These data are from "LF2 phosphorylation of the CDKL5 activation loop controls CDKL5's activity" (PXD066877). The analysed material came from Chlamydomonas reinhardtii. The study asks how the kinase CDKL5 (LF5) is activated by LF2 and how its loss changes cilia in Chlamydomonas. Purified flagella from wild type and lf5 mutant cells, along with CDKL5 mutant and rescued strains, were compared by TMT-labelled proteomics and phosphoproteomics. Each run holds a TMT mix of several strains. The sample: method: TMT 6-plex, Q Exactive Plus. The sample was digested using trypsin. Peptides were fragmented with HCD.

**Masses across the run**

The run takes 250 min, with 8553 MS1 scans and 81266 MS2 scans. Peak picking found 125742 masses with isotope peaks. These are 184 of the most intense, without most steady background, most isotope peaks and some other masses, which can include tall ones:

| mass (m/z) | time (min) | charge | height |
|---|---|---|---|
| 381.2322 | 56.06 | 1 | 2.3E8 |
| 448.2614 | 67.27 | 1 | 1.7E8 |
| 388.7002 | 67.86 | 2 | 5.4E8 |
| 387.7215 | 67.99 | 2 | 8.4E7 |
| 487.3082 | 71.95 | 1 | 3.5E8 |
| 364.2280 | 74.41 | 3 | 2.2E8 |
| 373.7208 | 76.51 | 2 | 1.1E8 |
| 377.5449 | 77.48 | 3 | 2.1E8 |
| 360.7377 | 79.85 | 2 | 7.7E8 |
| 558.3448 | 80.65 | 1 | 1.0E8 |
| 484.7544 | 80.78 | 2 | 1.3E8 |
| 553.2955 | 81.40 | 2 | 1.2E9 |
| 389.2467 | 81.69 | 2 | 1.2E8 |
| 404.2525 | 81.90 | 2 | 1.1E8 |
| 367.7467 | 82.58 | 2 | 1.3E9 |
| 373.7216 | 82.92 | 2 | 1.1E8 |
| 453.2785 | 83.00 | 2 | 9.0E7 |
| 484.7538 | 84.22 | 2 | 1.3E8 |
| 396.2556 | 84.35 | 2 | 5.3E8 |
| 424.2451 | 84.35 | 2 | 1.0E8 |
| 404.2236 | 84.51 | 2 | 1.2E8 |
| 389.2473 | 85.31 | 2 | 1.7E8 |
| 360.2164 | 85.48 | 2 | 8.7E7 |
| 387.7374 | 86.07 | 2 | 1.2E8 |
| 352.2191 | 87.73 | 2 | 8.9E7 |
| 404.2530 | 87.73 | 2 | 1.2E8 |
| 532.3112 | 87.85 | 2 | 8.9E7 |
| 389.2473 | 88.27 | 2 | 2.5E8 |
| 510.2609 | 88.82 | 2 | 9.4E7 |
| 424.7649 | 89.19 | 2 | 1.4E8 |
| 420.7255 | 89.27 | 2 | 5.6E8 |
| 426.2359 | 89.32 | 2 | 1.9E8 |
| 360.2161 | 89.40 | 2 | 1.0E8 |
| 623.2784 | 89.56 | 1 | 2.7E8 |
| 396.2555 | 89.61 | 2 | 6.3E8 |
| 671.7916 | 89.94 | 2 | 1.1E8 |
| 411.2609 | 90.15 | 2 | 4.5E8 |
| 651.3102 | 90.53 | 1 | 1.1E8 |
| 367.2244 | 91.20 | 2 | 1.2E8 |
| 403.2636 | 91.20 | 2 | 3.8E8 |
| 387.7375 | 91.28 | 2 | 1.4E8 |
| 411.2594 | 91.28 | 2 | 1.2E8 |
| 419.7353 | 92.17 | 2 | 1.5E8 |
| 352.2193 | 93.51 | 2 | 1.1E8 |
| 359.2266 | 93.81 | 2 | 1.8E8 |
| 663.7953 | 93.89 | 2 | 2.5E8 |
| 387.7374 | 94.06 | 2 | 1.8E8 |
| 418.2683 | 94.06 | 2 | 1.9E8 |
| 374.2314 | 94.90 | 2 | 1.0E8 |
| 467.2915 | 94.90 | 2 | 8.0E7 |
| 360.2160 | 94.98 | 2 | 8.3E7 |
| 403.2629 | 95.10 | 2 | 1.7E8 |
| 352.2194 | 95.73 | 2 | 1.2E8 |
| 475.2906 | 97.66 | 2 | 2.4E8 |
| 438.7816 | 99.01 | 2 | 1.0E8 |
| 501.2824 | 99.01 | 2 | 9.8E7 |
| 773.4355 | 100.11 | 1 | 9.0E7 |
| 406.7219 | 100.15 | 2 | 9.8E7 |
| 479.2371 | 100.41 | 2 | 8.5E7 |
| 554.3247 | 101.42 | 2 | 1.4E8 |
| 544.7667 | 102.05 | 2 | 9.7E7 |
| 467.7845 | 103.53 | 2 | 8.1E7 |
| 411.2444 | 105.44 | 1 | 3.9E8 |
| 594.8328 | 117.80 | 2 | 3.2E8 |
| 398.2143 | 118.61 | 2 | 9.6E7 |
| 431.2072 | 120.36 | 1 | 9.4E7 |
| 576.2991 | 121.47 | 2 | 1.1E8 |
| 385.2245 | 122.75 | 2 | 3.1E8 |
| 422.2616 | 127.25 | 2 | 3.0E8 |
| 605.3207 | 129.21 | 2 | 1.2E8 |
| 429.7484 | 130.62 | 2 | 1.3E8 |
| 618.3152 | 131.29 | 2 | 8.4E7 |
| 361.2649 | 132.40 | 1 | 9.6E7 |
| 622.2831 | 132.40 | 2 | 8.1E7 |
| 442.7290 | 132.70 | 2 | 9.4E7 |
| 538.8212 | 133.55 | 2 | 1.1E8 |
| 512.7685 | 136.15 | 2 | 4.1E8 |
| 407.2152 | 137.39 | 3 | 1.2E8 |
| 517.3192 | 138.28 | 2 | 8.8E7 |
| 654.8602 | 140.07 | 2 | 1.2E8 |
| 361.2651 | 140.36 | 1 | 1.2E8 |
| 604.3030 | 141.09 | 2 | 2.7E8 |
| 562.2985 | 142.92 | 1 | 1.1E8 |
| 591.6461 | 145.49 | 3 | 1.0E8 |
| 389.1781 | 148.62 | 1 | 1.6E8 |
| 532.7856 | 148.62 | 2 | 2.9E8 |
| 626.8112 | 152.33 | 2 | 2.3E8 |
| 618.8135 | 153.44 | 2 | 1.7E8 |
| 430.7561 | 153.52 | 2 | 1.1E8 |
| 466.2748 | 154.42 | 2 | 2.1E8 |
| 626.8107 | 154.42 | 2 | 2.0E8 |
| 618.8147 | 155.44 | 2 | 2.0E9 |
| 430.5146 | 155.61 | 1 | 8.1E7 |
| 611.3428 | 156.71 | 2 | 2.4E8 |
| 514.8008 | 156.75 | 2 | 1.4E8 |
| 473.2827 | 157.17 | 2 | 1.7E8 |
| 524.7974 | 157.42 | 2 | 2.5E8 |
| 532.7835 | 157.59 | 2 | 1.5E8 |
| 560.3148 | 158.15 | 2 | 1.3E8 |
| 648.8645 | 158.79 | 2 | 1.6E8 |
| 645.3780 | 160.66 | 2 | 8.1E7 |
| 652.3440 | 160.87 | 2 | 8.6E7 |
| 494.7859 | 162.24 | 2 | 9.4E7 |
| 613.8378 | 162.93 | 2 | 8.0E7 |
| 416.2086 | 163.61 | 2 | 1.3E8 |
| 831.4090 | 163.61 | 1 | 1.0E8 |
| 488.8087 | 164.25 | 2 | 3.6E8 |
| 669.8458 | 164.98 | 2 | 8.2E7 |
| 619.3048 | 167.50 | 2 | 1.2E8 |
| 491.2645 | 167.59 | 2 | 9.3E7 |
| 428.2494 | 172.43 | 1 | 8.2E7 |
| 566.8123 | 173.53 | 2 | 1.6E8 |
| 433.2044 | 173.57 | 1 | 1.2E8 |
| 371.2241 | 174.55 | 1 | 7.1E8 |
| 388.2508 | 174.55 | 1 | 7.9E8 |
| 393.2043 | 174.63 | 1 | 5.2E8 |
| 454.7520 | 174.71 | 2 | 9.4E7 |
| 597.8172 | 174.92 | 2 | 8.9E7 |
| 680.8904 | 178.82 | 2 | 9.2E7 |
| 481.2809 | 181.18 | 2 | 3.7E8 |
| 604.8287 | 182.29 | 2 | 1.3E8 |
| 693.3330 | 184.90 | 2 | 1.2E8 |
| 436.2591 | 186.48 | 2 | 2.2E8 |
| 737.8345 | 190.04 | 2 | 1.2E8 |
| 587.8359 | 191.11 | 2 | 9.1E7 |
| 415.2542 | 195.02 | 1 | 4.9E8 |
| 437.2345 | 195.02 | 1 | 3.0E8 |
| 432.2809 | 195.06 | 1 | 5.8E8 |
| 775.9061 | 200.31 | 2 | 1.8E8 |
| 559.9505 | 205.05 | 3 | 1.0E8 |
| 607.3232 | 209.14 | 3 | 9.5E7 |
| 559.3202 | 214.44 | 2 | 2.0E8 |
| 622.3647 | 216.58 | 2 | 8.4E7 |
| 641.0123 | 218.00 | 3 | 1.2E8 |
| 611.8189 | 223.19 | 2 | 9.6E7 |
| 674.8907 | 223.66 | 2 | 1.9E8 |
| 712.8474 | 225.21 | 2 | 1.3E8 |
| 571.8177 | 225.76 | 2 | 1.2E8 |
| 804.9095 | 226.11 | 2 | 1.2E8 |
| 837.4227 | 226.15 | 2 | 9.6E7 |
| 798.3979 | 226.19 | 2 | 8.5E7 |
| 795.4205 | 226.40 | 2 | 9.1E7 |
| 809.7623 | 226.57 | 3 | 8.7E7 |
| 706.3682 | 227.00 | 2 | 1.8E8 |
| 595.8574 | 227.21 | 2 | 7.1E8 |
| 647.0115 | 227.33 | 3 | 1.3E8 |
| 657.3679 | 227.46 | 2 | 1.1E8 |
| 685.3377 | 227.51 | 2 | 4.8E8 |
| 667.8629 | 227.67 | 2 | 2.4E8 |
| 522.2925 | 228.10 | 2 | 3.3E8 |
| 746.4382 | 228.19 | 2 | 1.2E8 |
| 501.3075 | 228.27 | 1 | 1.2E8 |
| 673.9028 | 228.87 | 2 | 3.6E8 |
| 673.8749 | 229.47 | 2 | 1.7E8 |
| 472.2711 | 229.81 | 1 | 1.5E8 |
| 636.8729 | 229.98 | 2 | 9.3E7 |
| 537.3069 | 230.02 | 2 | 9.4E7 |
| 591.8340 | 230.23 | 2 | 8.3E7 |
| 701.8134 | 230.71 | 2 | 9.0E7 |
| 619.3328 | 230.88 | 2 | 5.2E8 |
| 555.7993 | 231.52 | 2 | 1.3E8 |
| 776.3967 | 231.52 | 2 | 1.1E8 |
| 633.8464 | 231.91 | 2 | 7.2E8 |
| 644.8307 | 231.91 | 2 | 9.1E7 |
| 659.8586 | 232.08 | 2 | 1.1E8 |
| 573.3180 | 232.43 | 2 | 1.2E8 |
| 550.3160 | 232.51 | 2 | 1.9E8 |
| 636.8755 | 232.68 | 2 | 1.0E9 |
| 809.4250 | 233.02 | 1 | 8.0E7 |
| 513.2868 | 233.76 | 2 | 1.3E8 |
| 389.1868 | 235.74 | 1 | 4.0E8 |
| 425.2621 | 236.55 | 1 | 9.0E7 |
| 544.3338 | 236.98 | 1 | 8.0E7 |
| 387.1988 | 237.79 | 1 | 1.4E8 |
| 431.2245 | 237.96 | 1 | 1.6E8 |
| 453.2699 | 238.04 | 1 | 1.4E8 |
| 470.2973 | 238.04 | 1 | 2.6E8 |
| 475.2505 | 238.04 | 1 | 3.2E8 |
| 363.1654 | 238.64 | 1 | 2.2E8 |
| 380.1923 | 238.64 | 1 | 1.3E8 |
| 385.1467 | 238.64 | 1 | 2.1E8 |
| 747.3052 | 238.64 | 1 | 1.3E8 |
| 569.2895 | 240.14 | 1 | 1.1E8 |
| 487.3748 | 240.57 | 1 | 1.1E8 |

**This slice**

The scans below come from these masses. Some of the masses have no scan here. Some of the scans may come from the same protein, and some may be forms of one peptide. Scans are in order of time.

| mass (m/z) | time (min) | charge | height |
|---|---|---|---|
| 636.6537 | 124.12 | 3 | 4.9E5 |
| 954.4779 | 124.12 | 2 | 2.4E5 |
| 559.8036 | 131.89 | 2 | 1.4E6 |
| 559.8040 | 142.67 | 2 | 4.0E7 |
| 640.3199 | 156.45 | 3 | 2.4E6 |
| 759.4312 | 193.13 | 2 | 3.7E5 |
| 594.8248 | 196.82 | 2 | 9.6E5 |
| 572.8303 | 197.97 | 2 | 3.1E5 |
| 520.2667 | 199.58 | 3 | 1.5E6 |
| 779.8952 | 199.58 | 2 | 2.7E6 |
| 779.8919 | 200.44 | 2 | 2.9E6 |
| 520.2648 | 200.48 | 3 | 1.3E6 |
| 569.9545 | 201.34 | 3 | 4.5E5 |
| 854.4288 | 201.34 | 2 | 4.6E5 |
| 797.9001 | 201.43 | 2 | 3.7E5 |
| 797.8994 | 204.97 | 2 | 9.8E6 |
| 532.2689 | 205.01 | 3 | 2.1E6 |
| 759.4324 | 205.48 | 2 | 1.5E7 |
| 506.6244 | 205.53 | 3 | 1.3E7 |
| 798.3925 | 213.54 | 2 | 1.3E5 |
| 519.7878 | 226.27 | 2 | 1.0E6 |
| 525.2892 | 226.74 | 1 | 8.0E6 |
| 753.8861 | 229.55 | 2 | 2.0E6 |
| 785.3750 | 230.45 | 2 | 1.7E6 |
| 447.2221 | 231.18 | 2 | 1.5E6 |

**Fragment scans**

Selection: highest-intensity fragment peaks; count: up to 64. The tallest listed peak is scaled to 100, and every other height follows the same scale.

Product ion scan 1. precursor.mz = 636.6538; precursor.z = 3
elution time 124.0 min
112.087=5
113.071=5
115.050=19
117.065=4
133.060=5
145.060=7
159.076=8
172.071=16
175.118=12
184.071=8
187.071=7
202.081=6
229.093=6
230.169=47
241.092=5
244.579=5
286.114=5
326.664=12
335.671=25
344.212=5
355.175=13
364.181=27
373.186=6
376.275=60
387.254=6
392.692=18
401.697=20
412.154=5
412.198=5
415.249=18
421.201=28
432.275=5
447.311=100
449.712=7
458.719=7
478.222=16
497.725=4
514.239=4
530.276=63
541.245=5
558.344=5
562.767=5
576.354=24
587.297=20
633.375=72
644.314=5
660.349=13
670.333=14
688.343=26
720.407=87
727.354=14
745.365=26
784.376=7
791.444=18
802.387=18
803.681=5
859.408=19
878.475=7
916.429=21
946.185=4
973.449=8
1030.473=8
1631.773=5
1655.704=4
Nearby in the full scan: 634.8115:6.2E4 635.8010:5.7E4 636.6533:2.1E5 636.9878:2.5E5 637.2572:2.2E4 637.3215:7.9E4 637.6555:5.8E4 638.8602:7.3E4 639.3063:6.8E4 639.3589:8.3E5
Ion assignments: internal GG (115.05), internal GS-CO (117.07), internal GS (145.06), internal GT (159.08), internal GGG (172.07), internal GGS-H2O (184.07), internal AD (187.07), internal GGS (202.08), internal GGGG (229.09), whole tag (230.17), b2 (344.21), y1 (376.28), a3 (387.25), b3 (415.25), y2 (447.31), b4 (530.28), y3-H2O (558.34), y3 (576.35), b5 (587.30), y4 (633.38), a6 (660.35), b6-H2O (670.33), b6 (688.34), y5 (720.41), b7-H2O (727.35), b7 (745.37), b8-H2O (784.38), y6 (791.44), b8 (802.39), b9 (859.41), y7 (878.48), b10 (916.43), b11 (973.45), b12 (1030.47)
Call: (+229.16)-GGADGTGGGGGGSASGEAK(+229.16)
How sure: 0.99
Protein: AAA+ ATPase domain-containing protein (CHLRE_06g265950v5, A0A2K3DN16)

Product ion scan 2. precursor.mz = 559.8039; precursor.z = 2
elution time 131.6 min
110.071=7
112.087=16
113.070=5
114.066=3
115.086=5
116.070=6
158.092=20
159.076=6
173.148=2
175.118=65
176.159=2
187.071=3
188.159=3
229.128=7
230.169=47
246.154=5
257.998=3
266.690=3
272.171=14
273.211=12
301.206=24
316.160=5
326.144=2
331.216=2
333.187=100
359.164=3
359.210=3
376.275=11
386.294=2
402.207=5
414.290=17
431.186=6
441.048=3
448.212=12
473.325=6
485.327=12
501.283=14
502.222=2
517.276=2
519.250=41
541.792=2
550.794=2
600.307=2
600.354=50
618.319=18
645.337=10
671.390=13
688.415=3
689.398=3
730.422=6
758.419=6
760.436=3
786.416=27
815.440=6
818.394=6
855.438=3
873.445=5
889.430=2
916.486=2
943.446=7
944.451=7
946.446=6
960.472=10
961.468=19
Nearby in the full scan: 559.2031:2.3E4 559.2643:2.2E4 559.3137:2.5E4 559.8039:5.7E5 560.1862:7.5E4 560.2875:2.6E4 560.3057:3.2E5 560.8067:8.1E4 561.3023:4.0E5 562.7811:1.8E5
Ion assignments: imm(R-NH3) (112.09), y1-NH3 (158.09), internal SA (159.08), y1 (175.12), internal AD (187.07), y2-NH3 (229.13), whole tag (230.17), y2 (246.15), a1 (273.21), b1 (301.21), y3-NH3 (316.16), y3 (333.19), a2 (386.29), b2 (414.29), y4-NH3 (431.19), y4 (448.21), b3 (485.33), y5-NH3 (502.22), y5 (519.25), precursor-H2O++ (550.79), b4 (600.35), b5 (671.39), a6 (758.42), b6 (786.42), y8 (818.39), b7-H2O (855.44), b7 (873.45)
Call: (+229.16)-ALADADSAR
How sure: 0.99
Protein: Dynein-1-beta heavy chain, flagellar inner arm I1 complex (DHC10, Q9MBF8)

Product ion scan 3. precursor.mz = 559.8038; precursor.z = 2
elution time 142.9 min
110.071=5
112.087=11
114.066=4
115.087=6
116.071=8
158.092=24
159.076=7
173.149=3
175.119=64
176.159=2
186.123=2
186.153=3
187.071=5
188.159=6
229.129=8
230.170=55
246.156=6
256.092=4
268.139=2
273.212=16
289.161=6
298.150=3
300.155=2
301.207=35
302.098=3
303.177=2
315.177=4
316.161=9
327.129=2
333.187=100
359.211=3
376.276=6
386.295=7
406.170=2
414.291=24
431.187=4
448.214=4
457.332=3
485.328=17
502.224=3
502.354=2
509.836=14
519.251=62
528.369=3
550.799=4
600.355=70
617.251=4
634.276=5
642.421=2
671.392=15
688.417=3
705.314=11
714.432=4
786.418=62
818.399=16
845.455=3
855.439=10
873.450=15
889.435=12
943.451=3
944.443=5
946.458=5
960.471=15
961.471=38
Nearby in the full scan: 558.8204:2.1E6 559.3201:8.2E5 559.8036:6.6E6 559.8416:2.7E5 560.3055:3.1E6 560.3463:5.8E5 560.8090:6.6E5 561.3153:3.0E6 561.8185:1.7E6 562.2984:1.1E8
The same precursor as scan 2, but 11 min later. The peaks in common include that scan's b6, b7, y1, y2, y3, y4, y5 and y8.
Ion assignments: imm(R-NH3) (112.09), y1-NH3 (158.09), internal SA (159.08), y1 (175.12), internal AD (187.07), y2-NH3 (229.13), whole tag (230.17), y2 (246.16), a1 (273.21), internal LAD (300.16), b1 (301.21), internal DAD (302.10), y3-H2O (315.18), y3-NH3 (316.16), y3 (333.19), a2 (386.30), b2 (414.29), y4-NH3 (431.19), y4 (448.21), a3 (457.33), b3 (485.33), y5-NH3 (502.22), y5 (519.25), precursor-H2O++ (550.80), b4 (600.36), y6-NH3 (617.25), y6 (634.28), b5 (671.39), y7 (705.31), b6 (786.42), y8 (818.40), a7 (845.46), b7-H2O (855.44), b7 (873.45)
Call: (+229.16)-ALADADSAR
How sure: 0.99
Protein: Dynein-1-beta heavy chain, flagellar inner arm I1 complex (DHC10, Q9MBF8)

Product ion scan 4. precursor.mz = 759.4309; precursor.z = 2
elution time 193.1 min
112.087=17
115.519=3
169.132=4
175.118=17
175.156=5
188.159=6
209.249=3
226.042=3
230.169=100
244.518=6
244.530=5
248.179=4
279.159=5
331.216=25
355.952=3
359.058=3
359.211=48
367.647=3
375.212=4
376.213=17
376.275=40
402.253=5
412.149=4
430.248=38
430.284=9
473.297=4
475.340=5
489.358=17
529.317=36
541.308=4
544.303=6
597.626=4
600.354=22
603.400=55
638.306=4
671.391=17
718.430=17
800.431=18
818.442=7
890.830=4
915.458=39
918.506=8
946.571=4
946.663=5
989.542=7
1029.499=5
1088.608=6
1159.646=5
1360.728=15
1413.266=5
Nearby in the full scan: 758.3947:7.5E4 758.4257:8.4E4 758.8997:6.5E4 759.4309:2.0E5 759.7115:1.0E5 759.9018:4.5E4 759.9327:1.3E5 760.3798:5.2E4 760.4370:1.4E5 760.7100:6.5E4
Ion assignments: whole tag (230.17), a1 (331.22), b1 (359.21), y1 (376.28), a2 (402.25), b2 (430.25), y2 (489.36), b3 (529.32), b4 (600.35), y3 (603.40), b5 (671.39), y4 (718.43), b6 (800.43), b7 (915.46), y6 (918.51), y7 (989.54), b8 (1029.50), y8 (1088.61), y9 (1159.65)
Call: (+229.16)-EAVAAEDNLK(+229.16)
How sure: 0.99
Protein: Dynein-1-beta heavy chain, flagellar inner arm I1 complex (DHC10, Q9MBF8)

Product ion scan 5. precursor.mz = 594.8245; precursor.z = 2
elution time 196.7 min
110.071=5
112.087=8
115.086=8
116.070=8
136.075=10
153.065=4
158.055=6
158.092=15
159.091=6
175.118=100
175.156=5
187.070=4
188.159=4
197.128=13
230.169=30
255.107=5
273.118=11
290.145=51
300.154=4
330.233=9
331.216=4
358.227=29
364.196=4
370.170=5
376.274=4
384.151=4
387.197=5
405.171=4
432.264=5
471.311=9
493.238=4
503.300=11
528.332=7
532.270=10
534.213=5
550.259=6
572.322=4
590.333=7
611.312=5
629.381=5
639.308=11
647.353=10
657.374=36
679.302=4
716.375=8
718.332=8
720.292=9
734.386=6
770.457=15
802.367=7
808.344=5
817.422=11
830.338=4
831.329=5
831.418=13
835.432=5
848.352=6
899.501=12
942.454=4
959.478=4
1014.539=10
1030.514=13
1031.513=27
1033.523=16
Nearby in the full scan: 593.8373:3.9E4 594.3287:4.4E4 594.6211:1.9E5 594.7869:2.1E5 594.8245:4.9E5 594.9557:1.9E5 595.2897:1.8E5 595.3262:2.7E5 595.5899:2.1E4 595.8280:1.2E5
Ion assignments: imm(R-NH3) (112.09), y1-NH3 (158.09), y1 (175.12), internal GE (187.07), whole tag (230.17), y2-NH3 (273.12), y2 (290.15), internal LGE (300.15), a1 (330.23), b1 (358.23), b2 (471.31), b3 (528.33), y4 (532.27), a4 (629.38), b4 (657.37), y6 (718.33), b5 (770.46), y7 (831.42), b6 (899.50)
Call: (+229.16)-QLGELEDR
How sure: 0.99
Protein: AAA+ ATPase domain-containing protein (CHLRE_06g265950v5, A0A2K3DN16)

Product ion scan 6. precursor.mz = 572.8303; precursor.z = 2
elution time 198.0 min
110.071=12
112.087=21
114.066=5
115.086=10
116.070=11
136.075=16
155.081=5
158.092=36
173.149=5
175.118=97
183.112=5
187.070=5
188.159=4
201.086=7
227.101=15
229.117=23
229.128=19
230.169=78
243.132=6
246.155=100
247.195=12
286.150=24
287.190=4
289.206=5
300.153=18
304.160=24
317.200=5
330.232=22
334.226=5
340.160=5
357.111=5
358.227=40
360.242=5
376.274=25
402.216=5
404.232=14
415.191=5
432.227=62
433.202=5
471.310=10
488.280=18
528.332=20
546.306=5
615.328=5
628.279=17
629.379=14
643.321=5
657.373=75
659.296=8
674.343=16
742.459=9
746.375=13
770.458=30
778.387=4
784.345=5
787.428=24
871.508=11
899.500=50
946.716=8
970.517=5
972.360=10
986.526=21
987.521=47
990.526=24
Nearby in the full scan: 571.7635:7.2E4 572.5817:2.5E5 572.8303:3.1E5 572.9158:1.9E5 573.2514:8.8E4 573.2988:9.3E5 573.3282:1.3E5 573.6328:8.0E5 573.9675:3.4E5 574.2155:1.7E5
Ion assignments: imm(R-NH3) (112.09), y1-NH3 (158.09), y1 (175.12), internal GE (187.07), internal EA (201.09), y2-NH3 (229.13), whole tag (230.17), internal EL (243.13), y2 (246.16), internal LGE (300.15), a1 (330.23), b1 (358.23), b2 (471.31), y4 (488.28), b3 (528.33), a4 (629.38), b4 (657.37), y6 (674.34), a5 (742.46), b5 (770.46), y7 (787.43), a6 (871.51), b6 (899.50)
Call: (+229.16)-QLGELEAR
How sure: 0.90
Protein: AAA+ ATPase domain-containing protein (CHLRE_06g265950v5, A0A2K3DN16)

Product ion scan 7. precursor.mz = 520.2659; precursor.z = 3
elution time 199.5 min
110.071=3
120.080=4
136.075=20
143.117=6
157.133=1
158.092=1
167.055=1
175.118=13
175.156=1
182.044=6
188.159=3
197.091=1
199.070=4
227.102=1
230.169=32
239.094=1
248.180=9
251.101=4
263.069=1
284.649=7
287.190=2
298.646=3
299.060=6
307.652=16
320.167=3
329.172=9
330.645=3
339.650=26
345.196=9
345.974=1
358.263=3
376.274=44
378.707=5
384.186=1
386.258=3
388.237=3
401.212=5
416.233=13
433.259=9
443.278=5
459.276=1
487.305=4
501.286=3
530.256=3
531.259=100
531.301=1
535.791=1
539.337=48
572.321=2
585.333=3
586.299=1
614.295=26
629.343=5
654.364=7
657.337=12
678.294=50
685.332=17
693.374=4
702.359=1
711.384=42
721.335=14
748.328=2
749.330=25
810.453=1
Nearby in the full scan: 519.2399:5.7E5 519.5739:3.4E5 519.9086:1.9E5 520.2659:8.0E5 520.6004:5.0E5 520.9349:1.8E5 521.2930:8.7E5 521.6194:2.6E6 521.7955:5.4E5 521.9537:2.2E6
Ion assignments: imm(Y) (136.08), whole tag (230.17), internal DM(+15.99) (263.07), b1 (345.20), y1-H2O (358.26), y1 (376.27), a2 (388.24), b2 (416.23), b3 (531.26), y2 (539.34), b4-CH4SO (614.30), y3 (654.36), b4 (678.29), b5-CH4SO (685.33), y4-H2O (693.37), y4 (711.38), a5 (721.34), b5 (749.33), y5 (810.45)
Call: (+229.16)-DADM(+15.99)AVGDYK(+229.16)
How sure: 0.99
Protein: Dynein-1-beta heavy chain, flagellar inner arm I1 complex (DHC10, Q9MBF8)

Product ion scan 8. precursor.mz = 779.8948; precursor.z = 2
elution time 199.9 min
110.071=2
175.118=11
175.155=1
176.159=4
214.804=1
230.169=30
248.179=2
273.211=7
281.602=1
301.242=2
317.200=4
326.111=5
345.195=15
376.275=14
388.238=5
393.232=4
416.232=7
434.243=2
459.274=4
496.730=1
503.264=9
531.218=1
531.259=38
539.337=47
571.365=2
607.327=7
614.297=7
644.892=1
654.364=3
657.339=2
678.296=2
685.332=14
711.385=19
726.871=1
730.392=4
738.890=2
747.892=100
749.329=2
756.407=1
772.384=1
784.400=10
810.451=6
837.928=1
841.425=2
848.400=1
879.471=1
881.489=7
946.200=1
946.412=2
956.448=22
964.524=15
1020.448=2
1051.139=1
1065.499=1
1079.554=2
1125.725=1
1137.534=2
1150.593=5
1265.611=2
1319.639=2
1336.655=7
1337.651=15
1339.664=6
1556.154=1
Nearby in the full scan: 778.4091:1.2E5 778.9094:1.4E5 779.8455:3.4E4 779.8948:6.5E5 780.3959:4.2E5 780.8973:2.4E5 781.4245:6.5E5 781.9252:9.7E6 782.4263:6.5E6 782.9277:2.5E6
Same neutral mass as scan 7, at another charge and at about the same time. The peaks in common include scan 7's b3, b4, b5, y1, y2, y3, y4 and y5.
Ion assignments: whole tag (230.17), a1 (317.20), b1 (345.20), y1 (376.28), a2 (388.24), b2 (416.23), a3 (503.26), b3 (531.26), y2 (539.34), b4-CH4SO (614.30), y3 (654.36), b4 (678.30), b5-CH4SO (685.33), y4 (711.39), precursor-CH4SO++ (747.89), b5 (749.33), b6-CH4SO (784.40), y5 (810.45), b7-CH4SO (841.43), b6 (848.40), y6 (881.49), b8-CH4SO (956.45), y7-CH4SO (964.52), b8 (1020.45), y8-CH4SO (1079.55), y9-CH4SO (1150.59)
Call: (+229.16)-DADM(+15.99)AVGDYK(+229.16)
How sure: 0.99
Protein: Dynein-1-beta heavy chain, flagellar inner arm I1 complex (DHC10, Q9MBF8)

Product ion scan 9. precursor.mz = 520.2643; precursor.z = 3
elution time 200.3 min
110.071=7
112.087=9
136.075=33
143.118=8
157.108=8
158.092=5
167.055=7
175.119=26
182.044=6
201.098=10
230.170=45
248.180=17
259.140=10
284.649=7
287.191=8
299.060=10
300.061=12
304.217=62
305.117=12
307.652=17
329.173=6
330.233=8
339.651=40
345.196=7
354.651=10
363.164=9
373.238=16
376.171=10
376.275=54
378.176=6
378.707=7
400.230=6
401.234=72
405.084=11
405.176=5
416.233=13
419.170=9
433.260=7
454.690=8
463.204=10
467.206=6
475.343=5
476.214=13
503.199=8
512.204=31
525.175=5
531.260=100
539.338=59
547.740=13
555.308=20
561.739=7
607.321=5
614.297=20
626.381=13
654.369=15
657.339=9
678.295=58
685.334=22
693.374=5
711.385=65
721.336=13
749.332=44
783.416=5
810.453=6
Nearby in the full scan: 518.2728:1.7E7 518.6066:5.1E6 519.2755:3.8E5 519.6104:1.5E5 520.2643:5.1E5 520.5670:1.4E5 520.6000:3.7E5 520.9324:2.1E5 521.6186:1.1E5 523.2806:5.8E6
The same neutral mass as scan 8, in a different charge state and at about the same time. The peaks in common include scan 8's b3, b4, b5, y1, y2, y3, y4 and y5.
Ion assignments: imm(Y) (136.08), whole tag (230.17), b1 (345.20), y1 (376.28), b2 (416.23), b3 (531.26), y2 (539.34), b4-CH4SO (614.30), y3 (654.37), b4 (678.30), b5-CH4SO (685.33), y4-H2O (693.37), y4 (711.39), a5 (721.34), b5 (749.33), y5 (810.45)
Call: (+229.16)-DADM(+15.99)AVGDYK(+229.16)
How sure: 0.99
Protein: Dynein-1-beta heavy chain, flagellar inner arm I1 complex (DHC10, Q9MBF8)

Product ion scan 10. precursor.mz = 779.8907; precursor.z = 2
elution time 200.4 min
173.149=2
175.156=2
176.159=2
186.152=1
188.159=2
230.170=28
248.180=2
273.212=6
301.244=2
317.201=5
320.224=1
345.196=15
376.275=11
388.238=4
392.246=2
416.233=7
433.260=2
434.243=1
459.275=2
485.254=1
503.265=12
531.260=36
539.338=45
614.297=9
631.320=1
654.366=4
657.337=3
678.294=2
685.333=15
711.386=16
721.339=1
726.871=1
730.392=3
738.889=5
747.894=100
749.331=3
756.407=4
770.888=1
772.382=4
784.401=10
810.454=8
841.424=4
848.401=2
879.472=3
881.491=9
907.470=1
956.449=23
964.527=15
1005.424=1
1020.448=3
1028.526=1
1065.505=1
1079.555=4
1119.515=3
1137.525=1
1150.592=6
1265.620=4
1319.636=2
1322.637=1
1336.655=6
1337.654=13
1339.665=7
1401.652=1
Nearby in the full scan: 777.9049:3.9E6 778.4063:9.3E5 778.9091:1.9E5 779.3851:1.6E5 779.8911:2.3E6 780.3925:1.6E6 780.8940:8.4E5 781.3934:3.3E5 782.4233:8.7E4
Same neutral mass as scan 9, in a different charge state and at about the same time. Shared peaks include scan 9's b3, b4, b5, y1, y2, y3, y4 and y5.
Ion assignments: whole tag (230.17), a1 (317.20), b1 (345.20), y1 (376.28), a2 (388.24), b2 (416.23), a3 (503.27), b3 (531.26), y2 (539.34), b4-CH4SO (614.30), y3 (654.37), b4 (678.29), b5-CH4SO (685.33), y4 (711.39), a5 (721.34), precursor-CH4SO++ (747.89), b5 (749.33), precursor-H2O++ (770.89), b6-CH4SO (784.40), y5 (810.45), b7-CH4SO (841.42), b6 (848.40), y6 (881.49), b8-CH4SO (956.45), y7-CH4SO (964.53), b8 (1020.45), y7 (1028.53), y8-CH4SO (1079.56), b9-CH4SO (1119.52), y9-CH4SO (1150.59)
Call: (+229.16)-DADM(+15.99)AVGDYK(+229.16)
How sure: 0.90
Protein: Dynein-1-beta heavy chain, flagellar inner arm I1 complex (DHC10, Q9MBF8)

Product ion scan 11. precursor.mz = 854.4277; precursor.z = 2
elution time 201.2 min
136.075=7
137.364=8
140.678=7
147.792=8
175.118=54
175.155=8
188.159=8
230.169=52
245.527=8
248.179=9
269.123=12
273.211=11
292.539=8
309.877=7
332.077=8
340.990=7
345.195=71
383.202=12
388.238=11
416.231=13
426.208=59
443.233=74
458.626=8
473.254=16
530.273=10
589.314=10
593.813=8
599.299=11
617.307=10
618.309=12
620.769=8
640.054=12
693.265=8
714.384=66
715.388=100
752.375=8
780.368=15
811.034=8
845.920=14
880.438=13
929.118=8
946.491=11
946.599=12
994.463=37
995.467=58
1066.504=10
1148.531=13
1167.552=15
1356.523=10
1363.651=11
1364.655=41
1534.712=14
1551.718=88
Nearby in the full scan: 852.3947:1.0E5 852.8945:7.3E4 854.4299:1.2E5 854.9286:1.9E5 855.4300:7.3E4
Ion assignments: imm(Y) (136.08), y1 (175.12), whole tag (230.17), internal PGN (269.12), b1 (345.20), a2 (388.24), b2 (416.23), y4-NH3 (426.21), y4 (443.23), b3 (473.25), b4 (530.27), a5 (589.31), b5-H2O (599.30), b5 (617.31), y7 (714.38), a6 (752.38), b6 (780.37), b8 (994.46), b10-H2O (1148.53), y14 (1363.65)
Call: (+229.16)-DAGGSYVDATVPGNR
How sure: 0.99
Protein: Pherophorin domain-containing protein (CHLRE_11g468359v5, A0A2K3D849)

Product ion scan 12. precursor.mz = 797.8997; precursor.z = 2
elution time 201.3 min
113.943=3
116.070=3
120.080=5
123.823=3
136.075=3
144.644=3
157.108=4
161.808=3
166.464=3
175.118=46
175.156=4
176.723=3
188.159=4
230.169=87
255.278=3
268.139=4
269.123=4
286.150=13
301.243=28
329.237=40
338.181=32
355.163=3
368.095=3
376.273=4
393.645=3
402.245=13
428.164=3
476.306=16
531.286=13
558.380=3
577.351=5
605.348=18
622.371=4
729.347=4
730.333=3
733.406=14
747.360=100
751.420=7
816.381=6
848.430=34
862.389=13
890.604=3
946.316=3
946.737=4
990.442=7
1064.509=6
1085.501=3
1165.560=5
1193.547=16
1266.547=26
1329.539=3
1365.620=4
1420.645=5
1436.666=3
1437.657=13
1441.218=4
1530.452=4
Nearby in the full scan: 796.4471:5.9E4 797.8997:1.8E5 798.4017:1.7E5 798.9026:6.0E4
Ion assignments: imm(F) (120.08), y1-H2O (157.11), y1 (175.12), whole tag (230.17), y2-NH3 (286.15), a1 (301.24), b1 (329.24), y3 (402.25), b2 (476.31), y4 (531.29), a3 (577.35), b3 (605.35), y6-H2O (729.35), y6-NH3 (730.33), b4 (733.41), y6 (747.36), b5 (848.43), y7 (862.39), y8 (990.44), b7 (1064.51), a8 (1165.56), b8 (1193.55), y10 (1266.55)
Call: (+229.16)-VFEQDSEEVQR
How sure: 0.99
Protein: Dynein-1-beta heavy chain, flagellar inner arm I1 complex (DHC10, Q9MBF8)

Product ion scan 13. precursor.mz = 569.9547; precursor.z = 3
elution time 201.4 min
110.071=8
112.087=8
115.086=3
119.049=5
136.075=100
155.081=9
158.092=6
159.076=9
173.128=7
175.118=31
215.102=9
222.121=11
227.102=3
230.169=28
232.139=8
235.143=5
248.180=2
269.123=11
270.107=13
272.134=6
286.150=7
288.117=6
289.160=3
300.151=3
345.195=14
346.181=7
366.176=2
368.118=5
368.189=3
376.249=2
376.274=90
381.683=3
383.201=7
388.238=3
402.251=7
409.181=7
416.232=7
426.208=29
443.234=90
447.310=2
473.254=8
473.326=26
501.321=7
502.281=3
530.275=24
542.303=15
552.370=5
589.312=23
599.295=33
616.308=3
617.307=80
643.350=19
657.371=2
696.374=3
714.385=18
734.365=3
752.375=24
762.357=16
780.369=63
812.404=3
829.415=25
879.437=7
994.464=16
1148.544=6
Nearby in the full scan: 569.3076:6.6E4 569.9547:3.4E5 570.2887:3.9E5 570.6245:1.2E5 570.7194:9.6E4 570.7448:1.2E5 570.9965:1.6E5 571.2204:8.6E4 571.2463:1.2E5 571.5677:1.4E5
The same neutral mass as scan 11, in a different charge state and at about the same time. The peaks in common include that scan's b3, b4, b5, b6, b8, y1, y4 and y7.
Ion assignments: imm(R-NH3) (112.09), imm(Y) (136.08), internal PG (155.08), y1-NH3 (158.09), y1 (175.12), internal VD (215.10), y4++ (222.12), whole tag (230.17), internal PGN (269.12), internal DAT-H2O (270.11), y2-NH3 (272.13), internal DAT (288.12), y2 (289.16), b1 (345.20), y3 (346.18), internal VPGN (368.19), a2 (388.24), b2 (416.23), y4-NH3 (426.21), y4 (443.23), b3 (473.25), a4 (502.28), b4 (530.28), y5 (542.30), a5 (589.31), b5-H2O (599.30), b5 (617.31), y6 (643.35), y7-H2O (696.37), y7 (714.39), a6 (752.38), b6-H2O (762.36), b6 (780.37), y8 (829.42), b7 (879.44), b8 (994.46), b10-H2O (1148.54)
Call: (+229.16)-DAGGSYVDATVPGNR
How sure: 0.99
Protein: Pherophorin domain-containing protein (CHLRE_11g468359v5, A0A2K3D849)

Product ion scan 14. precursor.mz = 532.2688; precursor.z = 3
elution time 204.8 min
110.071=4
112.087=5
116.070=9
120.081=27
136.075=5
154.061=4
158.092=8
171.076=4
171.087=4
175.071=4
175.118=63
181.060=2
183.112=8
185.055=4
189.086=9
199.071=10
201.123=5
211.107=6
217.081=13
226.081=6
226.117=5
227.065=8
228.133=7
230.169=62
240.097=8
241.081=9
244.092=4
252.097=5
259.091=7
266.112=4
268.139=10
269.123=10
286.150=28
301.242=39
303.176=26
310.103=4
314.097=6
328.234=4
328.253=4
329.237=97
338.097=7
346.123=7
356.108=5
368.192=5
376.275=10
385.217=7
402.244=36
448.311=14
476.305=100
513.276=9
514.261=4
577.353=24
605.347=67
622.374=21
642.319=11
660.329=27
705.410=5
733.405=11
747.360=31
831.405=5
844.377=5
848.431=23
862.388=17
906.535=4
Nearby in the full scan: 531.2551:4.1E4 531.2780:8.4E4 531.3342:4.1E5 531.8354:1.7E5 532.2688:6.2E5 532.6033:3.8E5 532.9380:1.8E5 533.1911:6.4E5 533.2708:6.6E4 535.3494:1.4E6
The same neutral mass as scan 12, in a different charge state, but 3 min later. The peaks in common include scan 12's b2, b3, b4, b5, y1, y3, y6 and y7.
Ion assignments: imm(R-NH3) (112.09), imm(F) (120.08), y1-NH3 (158.09), y1 (175.12), internal SE-CO (189.09), internal SE-H2O (199.07), internal SE (217.08), internal VQ (228.13), whole tag (230.17), internal EE-H2O (241.08), internal QD (244.09), internal EE (259.09), y2-NH3 (286.15), a1 (301.24), y2 (303.18), b1 (329.24), internal SEE (346.12), y3-NH3 (385.22), y3 (402.24), a2 (448.31), b2 (476.31), y4-H2O (513.28), y4-NH3 (514.26), a3 (577.35), b3 (605.35), y5-H2O (642.32), y5 (660.33), a4 (705.41), b4 (733.41), y6 (747.36), b5-NH3 (831.41), y7-H2O (844.38), b5 (848.43), y7 (862.39)
Call: (+229.16)-VFEQDSEEVQR
How sure: 0.99
Protein: Dynein-1-beta heavy chain, flagellar inner arm I1 complex (DHC10, Q9MBF8)

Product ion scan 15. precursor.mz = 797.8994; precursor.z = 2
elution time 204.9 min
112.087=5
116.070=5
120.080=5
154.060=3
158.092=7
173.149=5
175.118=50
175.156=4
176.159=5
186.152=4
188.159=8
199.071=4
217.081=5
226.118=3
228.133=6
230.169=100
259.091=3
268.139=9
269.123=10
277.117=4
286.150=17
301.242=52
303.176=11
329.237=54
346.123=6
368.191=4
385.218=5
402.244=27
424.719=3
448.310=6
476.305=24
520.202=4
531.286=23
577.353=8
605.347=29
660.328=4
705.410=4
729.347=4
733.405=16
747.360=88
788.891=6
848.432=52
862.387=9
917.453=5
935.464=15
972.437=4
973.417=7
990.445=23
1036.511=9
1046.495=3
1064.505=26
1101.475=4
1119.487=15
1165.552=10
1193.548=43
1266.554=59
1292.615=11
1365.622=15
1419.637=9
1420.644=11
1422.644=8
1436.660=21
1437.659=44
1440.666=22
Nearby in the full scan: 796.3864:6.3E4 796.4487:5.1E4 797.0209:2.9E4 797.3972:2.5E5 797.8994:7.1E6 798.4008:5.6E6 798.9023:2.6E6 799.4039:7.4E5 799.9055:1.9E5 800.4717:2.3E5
The same neutral mass as scan 14, in a different charge state and at about the same time. The peaks in common include that scan's b4, b5, y1, y2, y3, y5, y6 and y7.
Ion assignments: imm(R-NH3) (112.09), imm(F) (120.08), y1-NH3 (158.09), y1 (175.12), internal SE-H2O (199.07), internal SE (217.08), internal VQ (228.13), whole tag (230.17), internal EE (259.09), internal FE (277.12), y2-NH3 (286.15), a1 (301.24), y2 (303.18), b1 (329.24), internal SEE (346.12), y3-NH3 (385.22), y3 (402.24), a2 (448.31), b2 (476.31), internal FEQD (520.20), y4 (531.29), a3 (577.35), b3 (605.35), y5 (660.33), a4 (705.41), y6-H2O (729.35), b4 (733.41), y6 (747.36), precursor-H2O++ (788.89), b5 (848.43), y7 (862.39), b6-H2O (917.45), b6 (935.46), y8-H2O (972.44), y8-NH3 (973.42), y8 (990.45), a7 (1036.51), b7-H2O (1046.50), b7 (1064.51), y9-H2O (1101.48), y9 (1119.49), a8 (1165.55), b8 (1193.55), y10 (1266.55), b9 (1292.62)
Call: (+229.16)-VFEQDSEEVQR
How sure: 0.99
Protein: Dynein-1-beta heavy chain, flagellar inner arm I1 complex (DHC10, Q9MBF8)

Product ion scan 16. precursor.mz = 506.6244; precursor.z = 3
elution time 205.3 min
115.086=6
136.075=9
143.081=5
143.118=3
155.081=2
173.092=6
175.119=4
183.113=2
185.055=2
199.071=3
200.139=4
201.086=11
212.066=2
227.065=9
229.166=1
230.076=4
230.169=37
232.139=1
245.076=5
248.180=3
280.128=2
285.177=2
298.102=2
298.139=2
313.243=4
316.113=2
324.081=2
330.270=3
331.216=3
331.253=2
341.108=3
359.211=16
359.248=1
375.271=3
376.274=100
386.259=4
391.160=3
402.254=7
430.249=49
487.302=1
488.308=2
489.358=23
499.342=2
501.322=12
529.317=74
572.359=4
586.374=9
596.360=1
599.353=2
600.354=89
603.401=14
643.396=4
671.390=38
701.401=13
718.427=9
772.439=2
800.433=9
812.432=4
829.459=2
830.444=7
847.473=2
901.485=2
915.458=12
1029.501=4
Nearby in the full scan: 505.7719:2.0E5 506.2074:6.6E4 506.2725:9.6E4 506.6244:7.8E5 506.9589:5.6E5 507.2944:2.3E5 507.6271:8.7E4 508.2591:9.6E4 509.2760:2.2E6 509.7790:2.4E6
The same neutral mass as scan 4, at another charge, but 12 min later. Shared peaks include scan 4's b5, b6, b7, b8, y1, y2, y3 and y4.
Ion assignments: internal AA-CO (115.09), internal AA (143.08), internal AE-CO (173.09), internal AE (201.09), internal ED-H2O (227.07), internal DN (230.08), whole tag (230.17), internal ED (245.08), internal AED-H2O (298.10), internal AED (316.11), a1 (331.22), b1 (359.21), y1-NH3 (359.25), y1 (376.27), a2 (402.25), b2 (430.25), y2 (489.36), a3 (501.32), b3 (529.32), a4 (572.36), y3-NH3 (586.37), b4 (600.35), y3 (603.40), a5 (643.40), b5 (671.39), y4-NH3 (701.40), y4 (718.43), a6 (772.44), b6 (800.43), y5-H2O (829.46), y5-NH3 (830.44), y5 (847.47), y6-NH3 (901.49), b7 (915.46), b8 (1029.50)
Call: (+229.16)-EAVAAEDNLK(+229.16)
How sure: 0.99
Protein: Dynein-1-beta heavy chain, flagellar inner arm I1 complex (DHC10, Q9MBF8)

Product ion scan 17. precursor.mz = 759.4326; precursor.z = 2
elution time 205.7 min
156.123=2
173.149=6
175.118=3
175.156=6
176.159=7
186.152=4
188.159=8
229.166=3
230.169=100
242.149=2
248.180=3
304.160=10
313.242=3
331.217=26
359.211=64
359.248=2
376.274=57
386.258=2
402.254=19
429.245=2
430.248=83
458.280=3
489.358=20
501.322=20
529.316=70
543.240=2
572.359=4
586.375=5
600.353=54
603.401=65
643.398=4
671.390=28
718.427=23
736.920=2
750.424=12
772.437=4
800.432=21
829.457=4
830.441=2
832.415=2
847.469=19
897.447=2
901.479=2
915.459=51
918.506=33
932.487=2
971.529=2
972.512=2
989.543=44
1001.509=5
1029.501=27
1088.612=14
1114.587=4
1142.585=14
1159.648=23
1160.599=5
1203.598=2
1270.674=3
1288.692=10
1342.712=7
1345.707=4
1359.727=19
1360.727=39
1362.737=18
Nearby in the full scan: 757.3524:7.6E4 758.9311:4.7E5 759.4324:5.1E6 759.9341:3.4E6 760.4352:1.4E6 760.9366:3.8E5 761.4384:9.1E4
Same neutral mass as scan 16, at another charge and at about the same time. Recurring here: that scan's b6, b7, b8, y1, y2, y3, y4 and y5.
Ion assignments: whole tag (230.17), internal AVA (242.15), a1 (331.22), b1 (359.21), y1-NH3 (359.25), y1 (376.27), a2 (402.25), b2 (430.25), y2 (489.36), a3 (501.32), b3 (529.32), a4 (572.36), y3-NH3 (586.38), b4 (600.35), y3 (603.40), a5 (643.40), b5 (671.39), y4 (718.43), precursor-H2O++ (750.42), a6 (772.44), b6 (800.43), y5-H2O (829.46), y5-NH3 (830.44), y5 (847.47), b7-H2O (897.45), y6-NH3 (901.48), b7 (915.46), y6 (918.51), y7-H2O (971.53), y7-NH3 (972.51), y7 (989.54), a8 (1001.51), b8 (1029.50), y8 (1088.61), a9 (1114.59), b9 (1142.59), y9 (1159.65)
Call: (+229.16)-EAVAAEDNLK(+229.16)
How sure: 0.99
Protein: Dynein-1-beta heavy chain, flagellar inner arm I1 complex (DHC10, Q9MBF8)

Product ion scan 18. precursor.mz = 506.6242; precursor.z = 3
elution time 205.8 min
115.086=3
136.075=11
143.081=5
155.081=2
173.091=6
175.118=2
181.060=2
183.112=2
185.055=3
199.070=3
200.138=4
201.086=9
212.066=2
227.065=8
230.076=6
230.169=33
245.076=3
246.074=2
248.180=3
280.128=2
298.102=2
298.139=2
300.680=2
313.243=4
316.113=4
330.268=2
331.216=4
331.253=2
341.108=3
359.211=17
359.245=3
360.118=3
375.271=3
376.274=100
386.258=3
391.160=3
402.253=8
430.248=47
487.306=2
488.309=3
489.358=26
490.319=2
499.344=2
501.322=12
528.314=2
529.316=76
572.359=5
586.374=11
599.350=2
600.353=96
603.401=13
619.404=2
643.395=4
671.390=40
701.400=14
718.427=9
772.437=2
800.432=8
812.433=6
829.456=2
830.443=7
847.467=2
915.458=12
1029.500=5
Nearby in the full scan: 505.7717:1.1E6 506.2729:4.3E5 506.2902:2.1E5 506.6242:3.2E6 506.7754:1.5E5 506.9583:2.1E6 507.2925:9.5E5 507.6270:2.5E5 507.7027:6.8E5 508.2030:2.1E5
Same neutral mass as scan 17, in a different charge state and at about the same time. Recurring here: scan 17's b6, b7, b8, y1, y2, y3, y4 and y5.
Ion assignments: internal AA-CO (115.09), internal AA (143.08), internal AE-CO (173.09), internal AE (201.09), internal ED-H2O (227.07), internal DN (230.08), whole tag (230.17), internal ED (245.08), internal AED-H2O (298.10), internal AED (316.11), a1 (331.22), b1 (359.21), y1-NH3 (359.25), y1 (376.27), a2 (402.25), b2 (430.25), y2 (489.36), a3 (501.32), b3 (529.32), a4 (572.36), y3-NH3 (586.37), b4 (600.35), y3 (603.40), a5 (643.40), b5 (671.39), y4-NH3 (701.40), y4 (718.43), a6 (772.44), b6 (800.43), y5-H2O (829.46), y5-NH3 (830.44), y5 (847.47), b7 (915.46), b8 (1029.50)
Call: (+229.16)-EAVAAEDNLK(+229.16)
How sure: 0.99
Protein: Dynein-1-beta heavy chain, flagellar inner arm I1 complex (DHC10, Q9MBF8)

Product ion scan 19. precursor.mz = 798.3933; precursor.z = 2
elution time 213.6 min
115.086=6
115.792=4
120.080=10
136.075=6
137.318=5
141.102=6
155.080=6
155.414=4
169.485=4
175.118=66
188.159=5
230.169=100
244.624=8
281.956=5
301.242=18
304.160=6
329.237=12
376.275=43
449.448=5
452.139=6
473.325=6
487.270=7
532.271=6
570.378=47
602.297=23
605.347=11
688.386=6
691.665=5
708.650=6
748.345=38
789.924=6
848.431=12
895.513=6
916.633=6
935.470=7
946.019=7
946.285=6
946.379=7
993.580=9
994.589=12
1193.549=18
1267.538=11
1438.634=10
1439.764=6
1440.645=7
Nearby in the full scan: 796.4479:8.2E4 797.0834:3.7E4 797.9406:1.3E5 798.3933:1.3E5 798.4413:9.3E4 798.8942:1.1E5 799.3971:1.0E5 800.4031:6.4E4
Compared with scan 12, the neutral mass is about 0.99 Da heavier. Recurring here: that scan's b1, b3, b5, b8 and y1. Moved by the same mass: that scan's y4 to 532.27, y6 to 748.35, y10 to 1267.54.
Ion assignments: imm(F) (120.08), y1 (175.12), whole tag (230.17), a1 (301.24), y2 (304.16), b1 (329.24), y4 (532.27), b3 (605.35), y6 (748.35), b5 (848.43), b6 (935.47), b8 (1193.55), y10 (1267.54)
Call: (+229.16)-VFEQDSEEVQ(+0.98)R
How sure: 0.99
Protein: Dynein-1-beta heavy chain, flagellar inner arm I1 complex (DHC10, Q9MBF8)

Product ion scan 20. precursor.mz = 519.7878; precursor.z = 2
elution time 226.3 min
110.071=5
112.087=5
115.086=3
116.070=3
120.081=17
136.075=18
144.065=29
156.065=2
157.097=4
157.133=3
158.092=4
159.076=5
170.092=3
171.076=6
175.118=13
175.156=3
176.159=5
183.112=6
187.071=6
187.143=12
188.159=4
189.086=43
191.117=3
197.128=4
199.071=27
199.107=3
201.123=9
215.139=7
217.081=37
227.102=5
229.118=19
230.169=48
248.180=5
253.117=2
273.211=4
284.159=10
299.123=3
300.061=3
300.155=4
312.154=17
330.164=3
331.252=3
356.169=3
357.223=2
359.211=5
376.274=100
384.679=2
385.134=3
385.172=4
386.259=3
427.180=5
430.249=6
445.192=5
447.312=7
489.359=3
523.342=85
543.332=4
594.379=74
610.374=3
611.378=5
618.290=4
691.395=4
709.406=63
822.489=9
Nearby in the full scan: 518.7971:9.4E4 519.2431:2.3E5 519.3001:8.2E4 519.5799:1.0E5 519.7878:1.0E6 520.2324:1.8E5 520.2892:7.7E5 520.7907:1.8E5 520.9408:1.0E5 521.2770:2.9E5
Ion assignments: imm(F) (120.08), internal DA-CO (159.08), internal DA (187.07), internal TL-CO (187.14), a2 (189.09), internal TL-H2O (197.13), b2-H2O (199.07), internal LD-CO (201.12), internal TL (215.14), b2 (217.08), internal LD (229.12), whole tag (230.17), internal LDA (300.16), b3-H2O (312.15), b3 (330.16), y1 (376.27), b4-H2O (427.18), b4 (445.19), y2 (523.34), y3 (594.38), y4-H2O (691.40), y4 (709.41), y5 (822.49)
Call: DTLDAFK(+229.16)
How sure: 0.98
Protein: Dynein-1-beta heavy chain, flagellar inner arm I1 complex (DHC10, Q9MBF8)

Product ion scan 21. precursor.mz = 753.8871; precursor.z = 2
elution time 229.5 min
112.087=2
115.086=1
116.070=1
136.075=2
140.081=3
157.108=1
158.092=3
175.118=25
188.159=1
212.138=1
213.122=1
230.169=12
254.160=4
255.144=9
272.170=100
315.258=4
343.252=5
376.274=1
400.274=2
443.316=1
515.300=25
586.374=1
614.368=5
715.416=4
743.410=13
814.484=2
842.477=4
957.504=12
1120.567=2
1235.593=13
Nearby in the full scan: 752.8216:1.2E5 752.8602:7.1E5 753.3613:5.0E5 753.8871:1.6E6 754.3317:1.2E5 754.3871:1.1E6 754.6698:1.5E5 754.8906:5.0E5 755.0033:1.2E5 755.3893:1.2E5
Ion assignments: imm(R-NH3) (112.09), imm(Y) (136.08), y1-H2O (157.11), y1-NH3 (158.09), y1 (175.12), whole tag (230.17), y2-H2O (254.16), y2-NH3 (255.14), y2 (272.17), a1 (315.26), b1 (343.25), b2 (400.27), b3 (515.30), a4 (586.37), b4 (614.37), a5 (715.42), b5 (743.41), a6 (814.48), b6 (842.48), b7 (957.50), b8 (1120.57), b9 (1235.59)
Call: (+229.16)-LGDVEVDYDPR
How sure: 0.99
Protein: AAA+ ATPase domain-containing protein (CHLRE_06g265950v5, A0A2K3DN16)

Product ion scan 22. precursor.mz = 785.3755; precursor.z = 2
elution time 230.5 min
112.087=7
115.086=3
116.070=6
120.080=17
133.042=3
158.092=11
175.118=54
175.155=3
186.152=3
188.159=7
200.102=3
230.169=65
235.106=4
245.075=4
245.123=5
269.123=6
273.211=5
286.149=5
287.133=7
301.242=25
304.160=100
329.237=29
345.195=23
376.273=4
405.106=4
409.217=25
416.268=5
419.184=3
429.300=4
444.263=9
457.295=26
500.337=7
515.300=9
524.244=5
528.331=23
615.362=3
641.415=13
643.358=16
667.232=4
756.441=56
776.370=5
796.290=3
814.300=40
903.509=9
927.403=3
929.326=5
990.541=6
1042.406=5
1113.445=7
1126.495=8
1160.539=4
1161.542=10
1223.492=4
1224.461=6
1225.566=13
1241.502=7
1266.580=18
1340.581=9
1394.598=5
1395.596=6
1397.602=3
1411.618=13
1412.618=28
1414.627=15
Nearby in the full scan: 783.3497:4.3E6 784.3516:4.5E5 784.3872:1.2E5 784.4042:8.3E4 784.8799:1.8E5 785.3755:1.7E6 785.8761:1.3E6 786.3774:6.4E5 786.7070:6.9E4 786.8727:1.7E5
Ion assignments: no assignments
Call: not identified

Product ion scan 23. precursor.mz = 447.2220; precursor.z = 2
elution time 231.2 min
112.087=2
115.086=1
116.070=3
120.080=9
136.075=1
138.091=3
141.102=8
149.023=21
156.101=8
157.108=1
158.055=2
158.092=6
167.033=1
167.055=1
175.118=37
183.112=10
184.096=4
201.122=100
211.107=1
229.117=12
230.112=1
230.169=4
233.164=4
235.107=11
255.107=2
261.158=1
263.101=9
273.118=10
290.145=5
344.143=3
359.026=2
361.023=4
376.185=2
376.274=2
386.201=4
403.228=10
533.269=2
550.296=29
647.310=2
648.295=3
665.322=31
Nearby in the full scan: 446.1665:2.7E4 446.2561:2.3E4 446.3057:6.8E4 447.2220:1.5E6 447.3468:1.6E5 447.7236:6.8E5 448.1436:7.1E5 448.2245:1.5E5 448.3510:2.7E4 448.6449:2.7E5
Ion assignments: imm(R-NH3) (112.09), imm(F) (120.08), y1-H2O (157.11), y1-NH3 (158.09), y1 (175.12), a2 (201.12), b2-H2O (211.11), b2 (229.12), internal FL-CO (233.16), internal DF-CO (235.11), internal FL (261.16), internal DF (263.10), y2-NH3 (273.12), y2 (290.15), b3 (344.14), internal LDF (376.19), y3-NH3 (386.20), y3 (403.23), y4-NH3 (533.27), y4 (550.30), y5-H2O (647.31), y5-NH3 (648.30), y5 (665.32)
Call: DLDFLDR
How sure: 0.99
Protein: Dynein-1-beta heavy chain, flagellar inner arm I1 complex (DHC10, Q9MBF8)

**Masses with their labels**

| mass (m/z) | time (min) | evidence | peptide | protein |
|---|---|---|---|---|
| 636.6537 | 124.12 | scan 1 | (+229.16)-GGADGTGGGGGGSASGEAK(+229.16) | AAA+ ATPase domain-containing protein (A0A2K3DN16) |
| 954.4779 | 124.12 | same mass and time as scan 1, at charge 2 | (+229.16)-GGADGTGGGGGGSASGEAK(+229.16) | AAA+ ATPase domain-containing protein (A0A2K3DN16) |
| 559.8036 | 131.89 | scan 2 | (+229.16)-ALADADSAR | DHC10 |
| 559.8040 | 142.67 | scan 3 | (+229.16)-ALADADSAR | DHC10 |
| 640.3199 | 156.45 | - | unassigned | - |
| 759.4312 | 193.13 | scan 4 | (+229.16)-EAVAAEDNLK(+229.16) | DHC10 |
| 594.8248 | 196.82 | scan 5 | (+229.16)-QLGELEDR | AAA+ ATPase domain-containing protein (A0A2K3DN16) |
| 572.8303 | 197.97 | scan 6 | (+229.16)-QLGELEAR | AAA+ ATPase domain-containing protein (A0A2K3DN16) |
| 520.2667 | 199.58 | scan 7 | (+229.16)-DADM(+15.99)AVGDYK(+229.16) | DHC10 |
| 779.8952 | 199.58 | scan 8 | (+229.16)-DADM(+15.99)AVGDYK(+229.16) | DHC10 |
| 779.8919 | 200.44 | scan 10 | (+229.16)-DADM(+15.99)AVGDYK(+229.16) | DHC10 |
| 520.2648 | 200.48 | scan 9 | (+229.16)-DADM(+15.99)AVGDYK(+229.16) | DHC10 |
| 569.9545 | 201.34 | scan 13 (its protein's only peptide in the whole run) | (+229.16)-DAGGSYVDATVPGNR | Pherophorin domain-containing protein (A0A2K3D849) (rests on one peptide) |
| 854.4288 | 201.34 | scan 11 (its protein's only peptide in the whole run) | (+229.16)-DAGGSYVDATVPGNR | Pherophorin domain-containing protein (A0A2K3D849) (rests on one peptide) |
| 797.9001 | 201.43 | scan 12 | (+229.16)-VFEQDSEEVQR | DHC10 |
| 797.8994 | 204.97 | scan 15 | (+229.16)-VFEQDSEEVQR | DHC10 |
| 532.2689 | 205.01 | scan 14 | (+229.16)-VFEQDSEEVQR | DHC10 |
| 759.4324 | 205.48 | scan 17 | (+229.16)-EAVAAEDNLK(+229.16) | DHC10 |
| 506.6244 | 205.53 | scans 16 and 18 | (+229.16)-EAVAAEDNLK(+229.16) | DHC10 |
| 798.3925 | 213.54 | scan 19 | (+229.16)-VFEQDSEEVQ(+0.98)R | DHC10 |
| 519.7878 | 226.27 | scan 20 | DTLDAFK(+229.16) | DHC10 |
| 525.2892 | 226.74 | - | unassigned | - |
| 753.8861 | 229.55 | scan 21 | (+229.16)-LGDVEVDYDPR | AAA+ ATPase domain-containing protein (A0A2K3DN16) |
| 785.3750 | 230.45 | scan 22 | unassigned | - |
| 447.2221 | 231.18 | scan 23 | DLDFLDR | DHC10 |

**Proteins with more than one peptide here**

- Scans 1, 5, 6 and 21: 4 peptides of AAA+ ATPase domain-containing protein (CHLRE_06g265950v5, A0A2K3DN16). These scans cover residues 3561-3568, 3856-3866, 3933-3940 and 5510-5528 of its 5593 residues.
- Scans 2, 3, 4, 7, 8, 9, 10, 12, 14, 15, 16, 17, 18, 19, 20 and 23: 6 peptides of Dynein-1-beta heavy chain, flagellar inner arm I1 complex (DHC10, Q9MBF8). These scans cover residues 287-296, 776-785, 849-859, 1275-1281, 1338-1344 and 1710-1718 of its 4513 residues.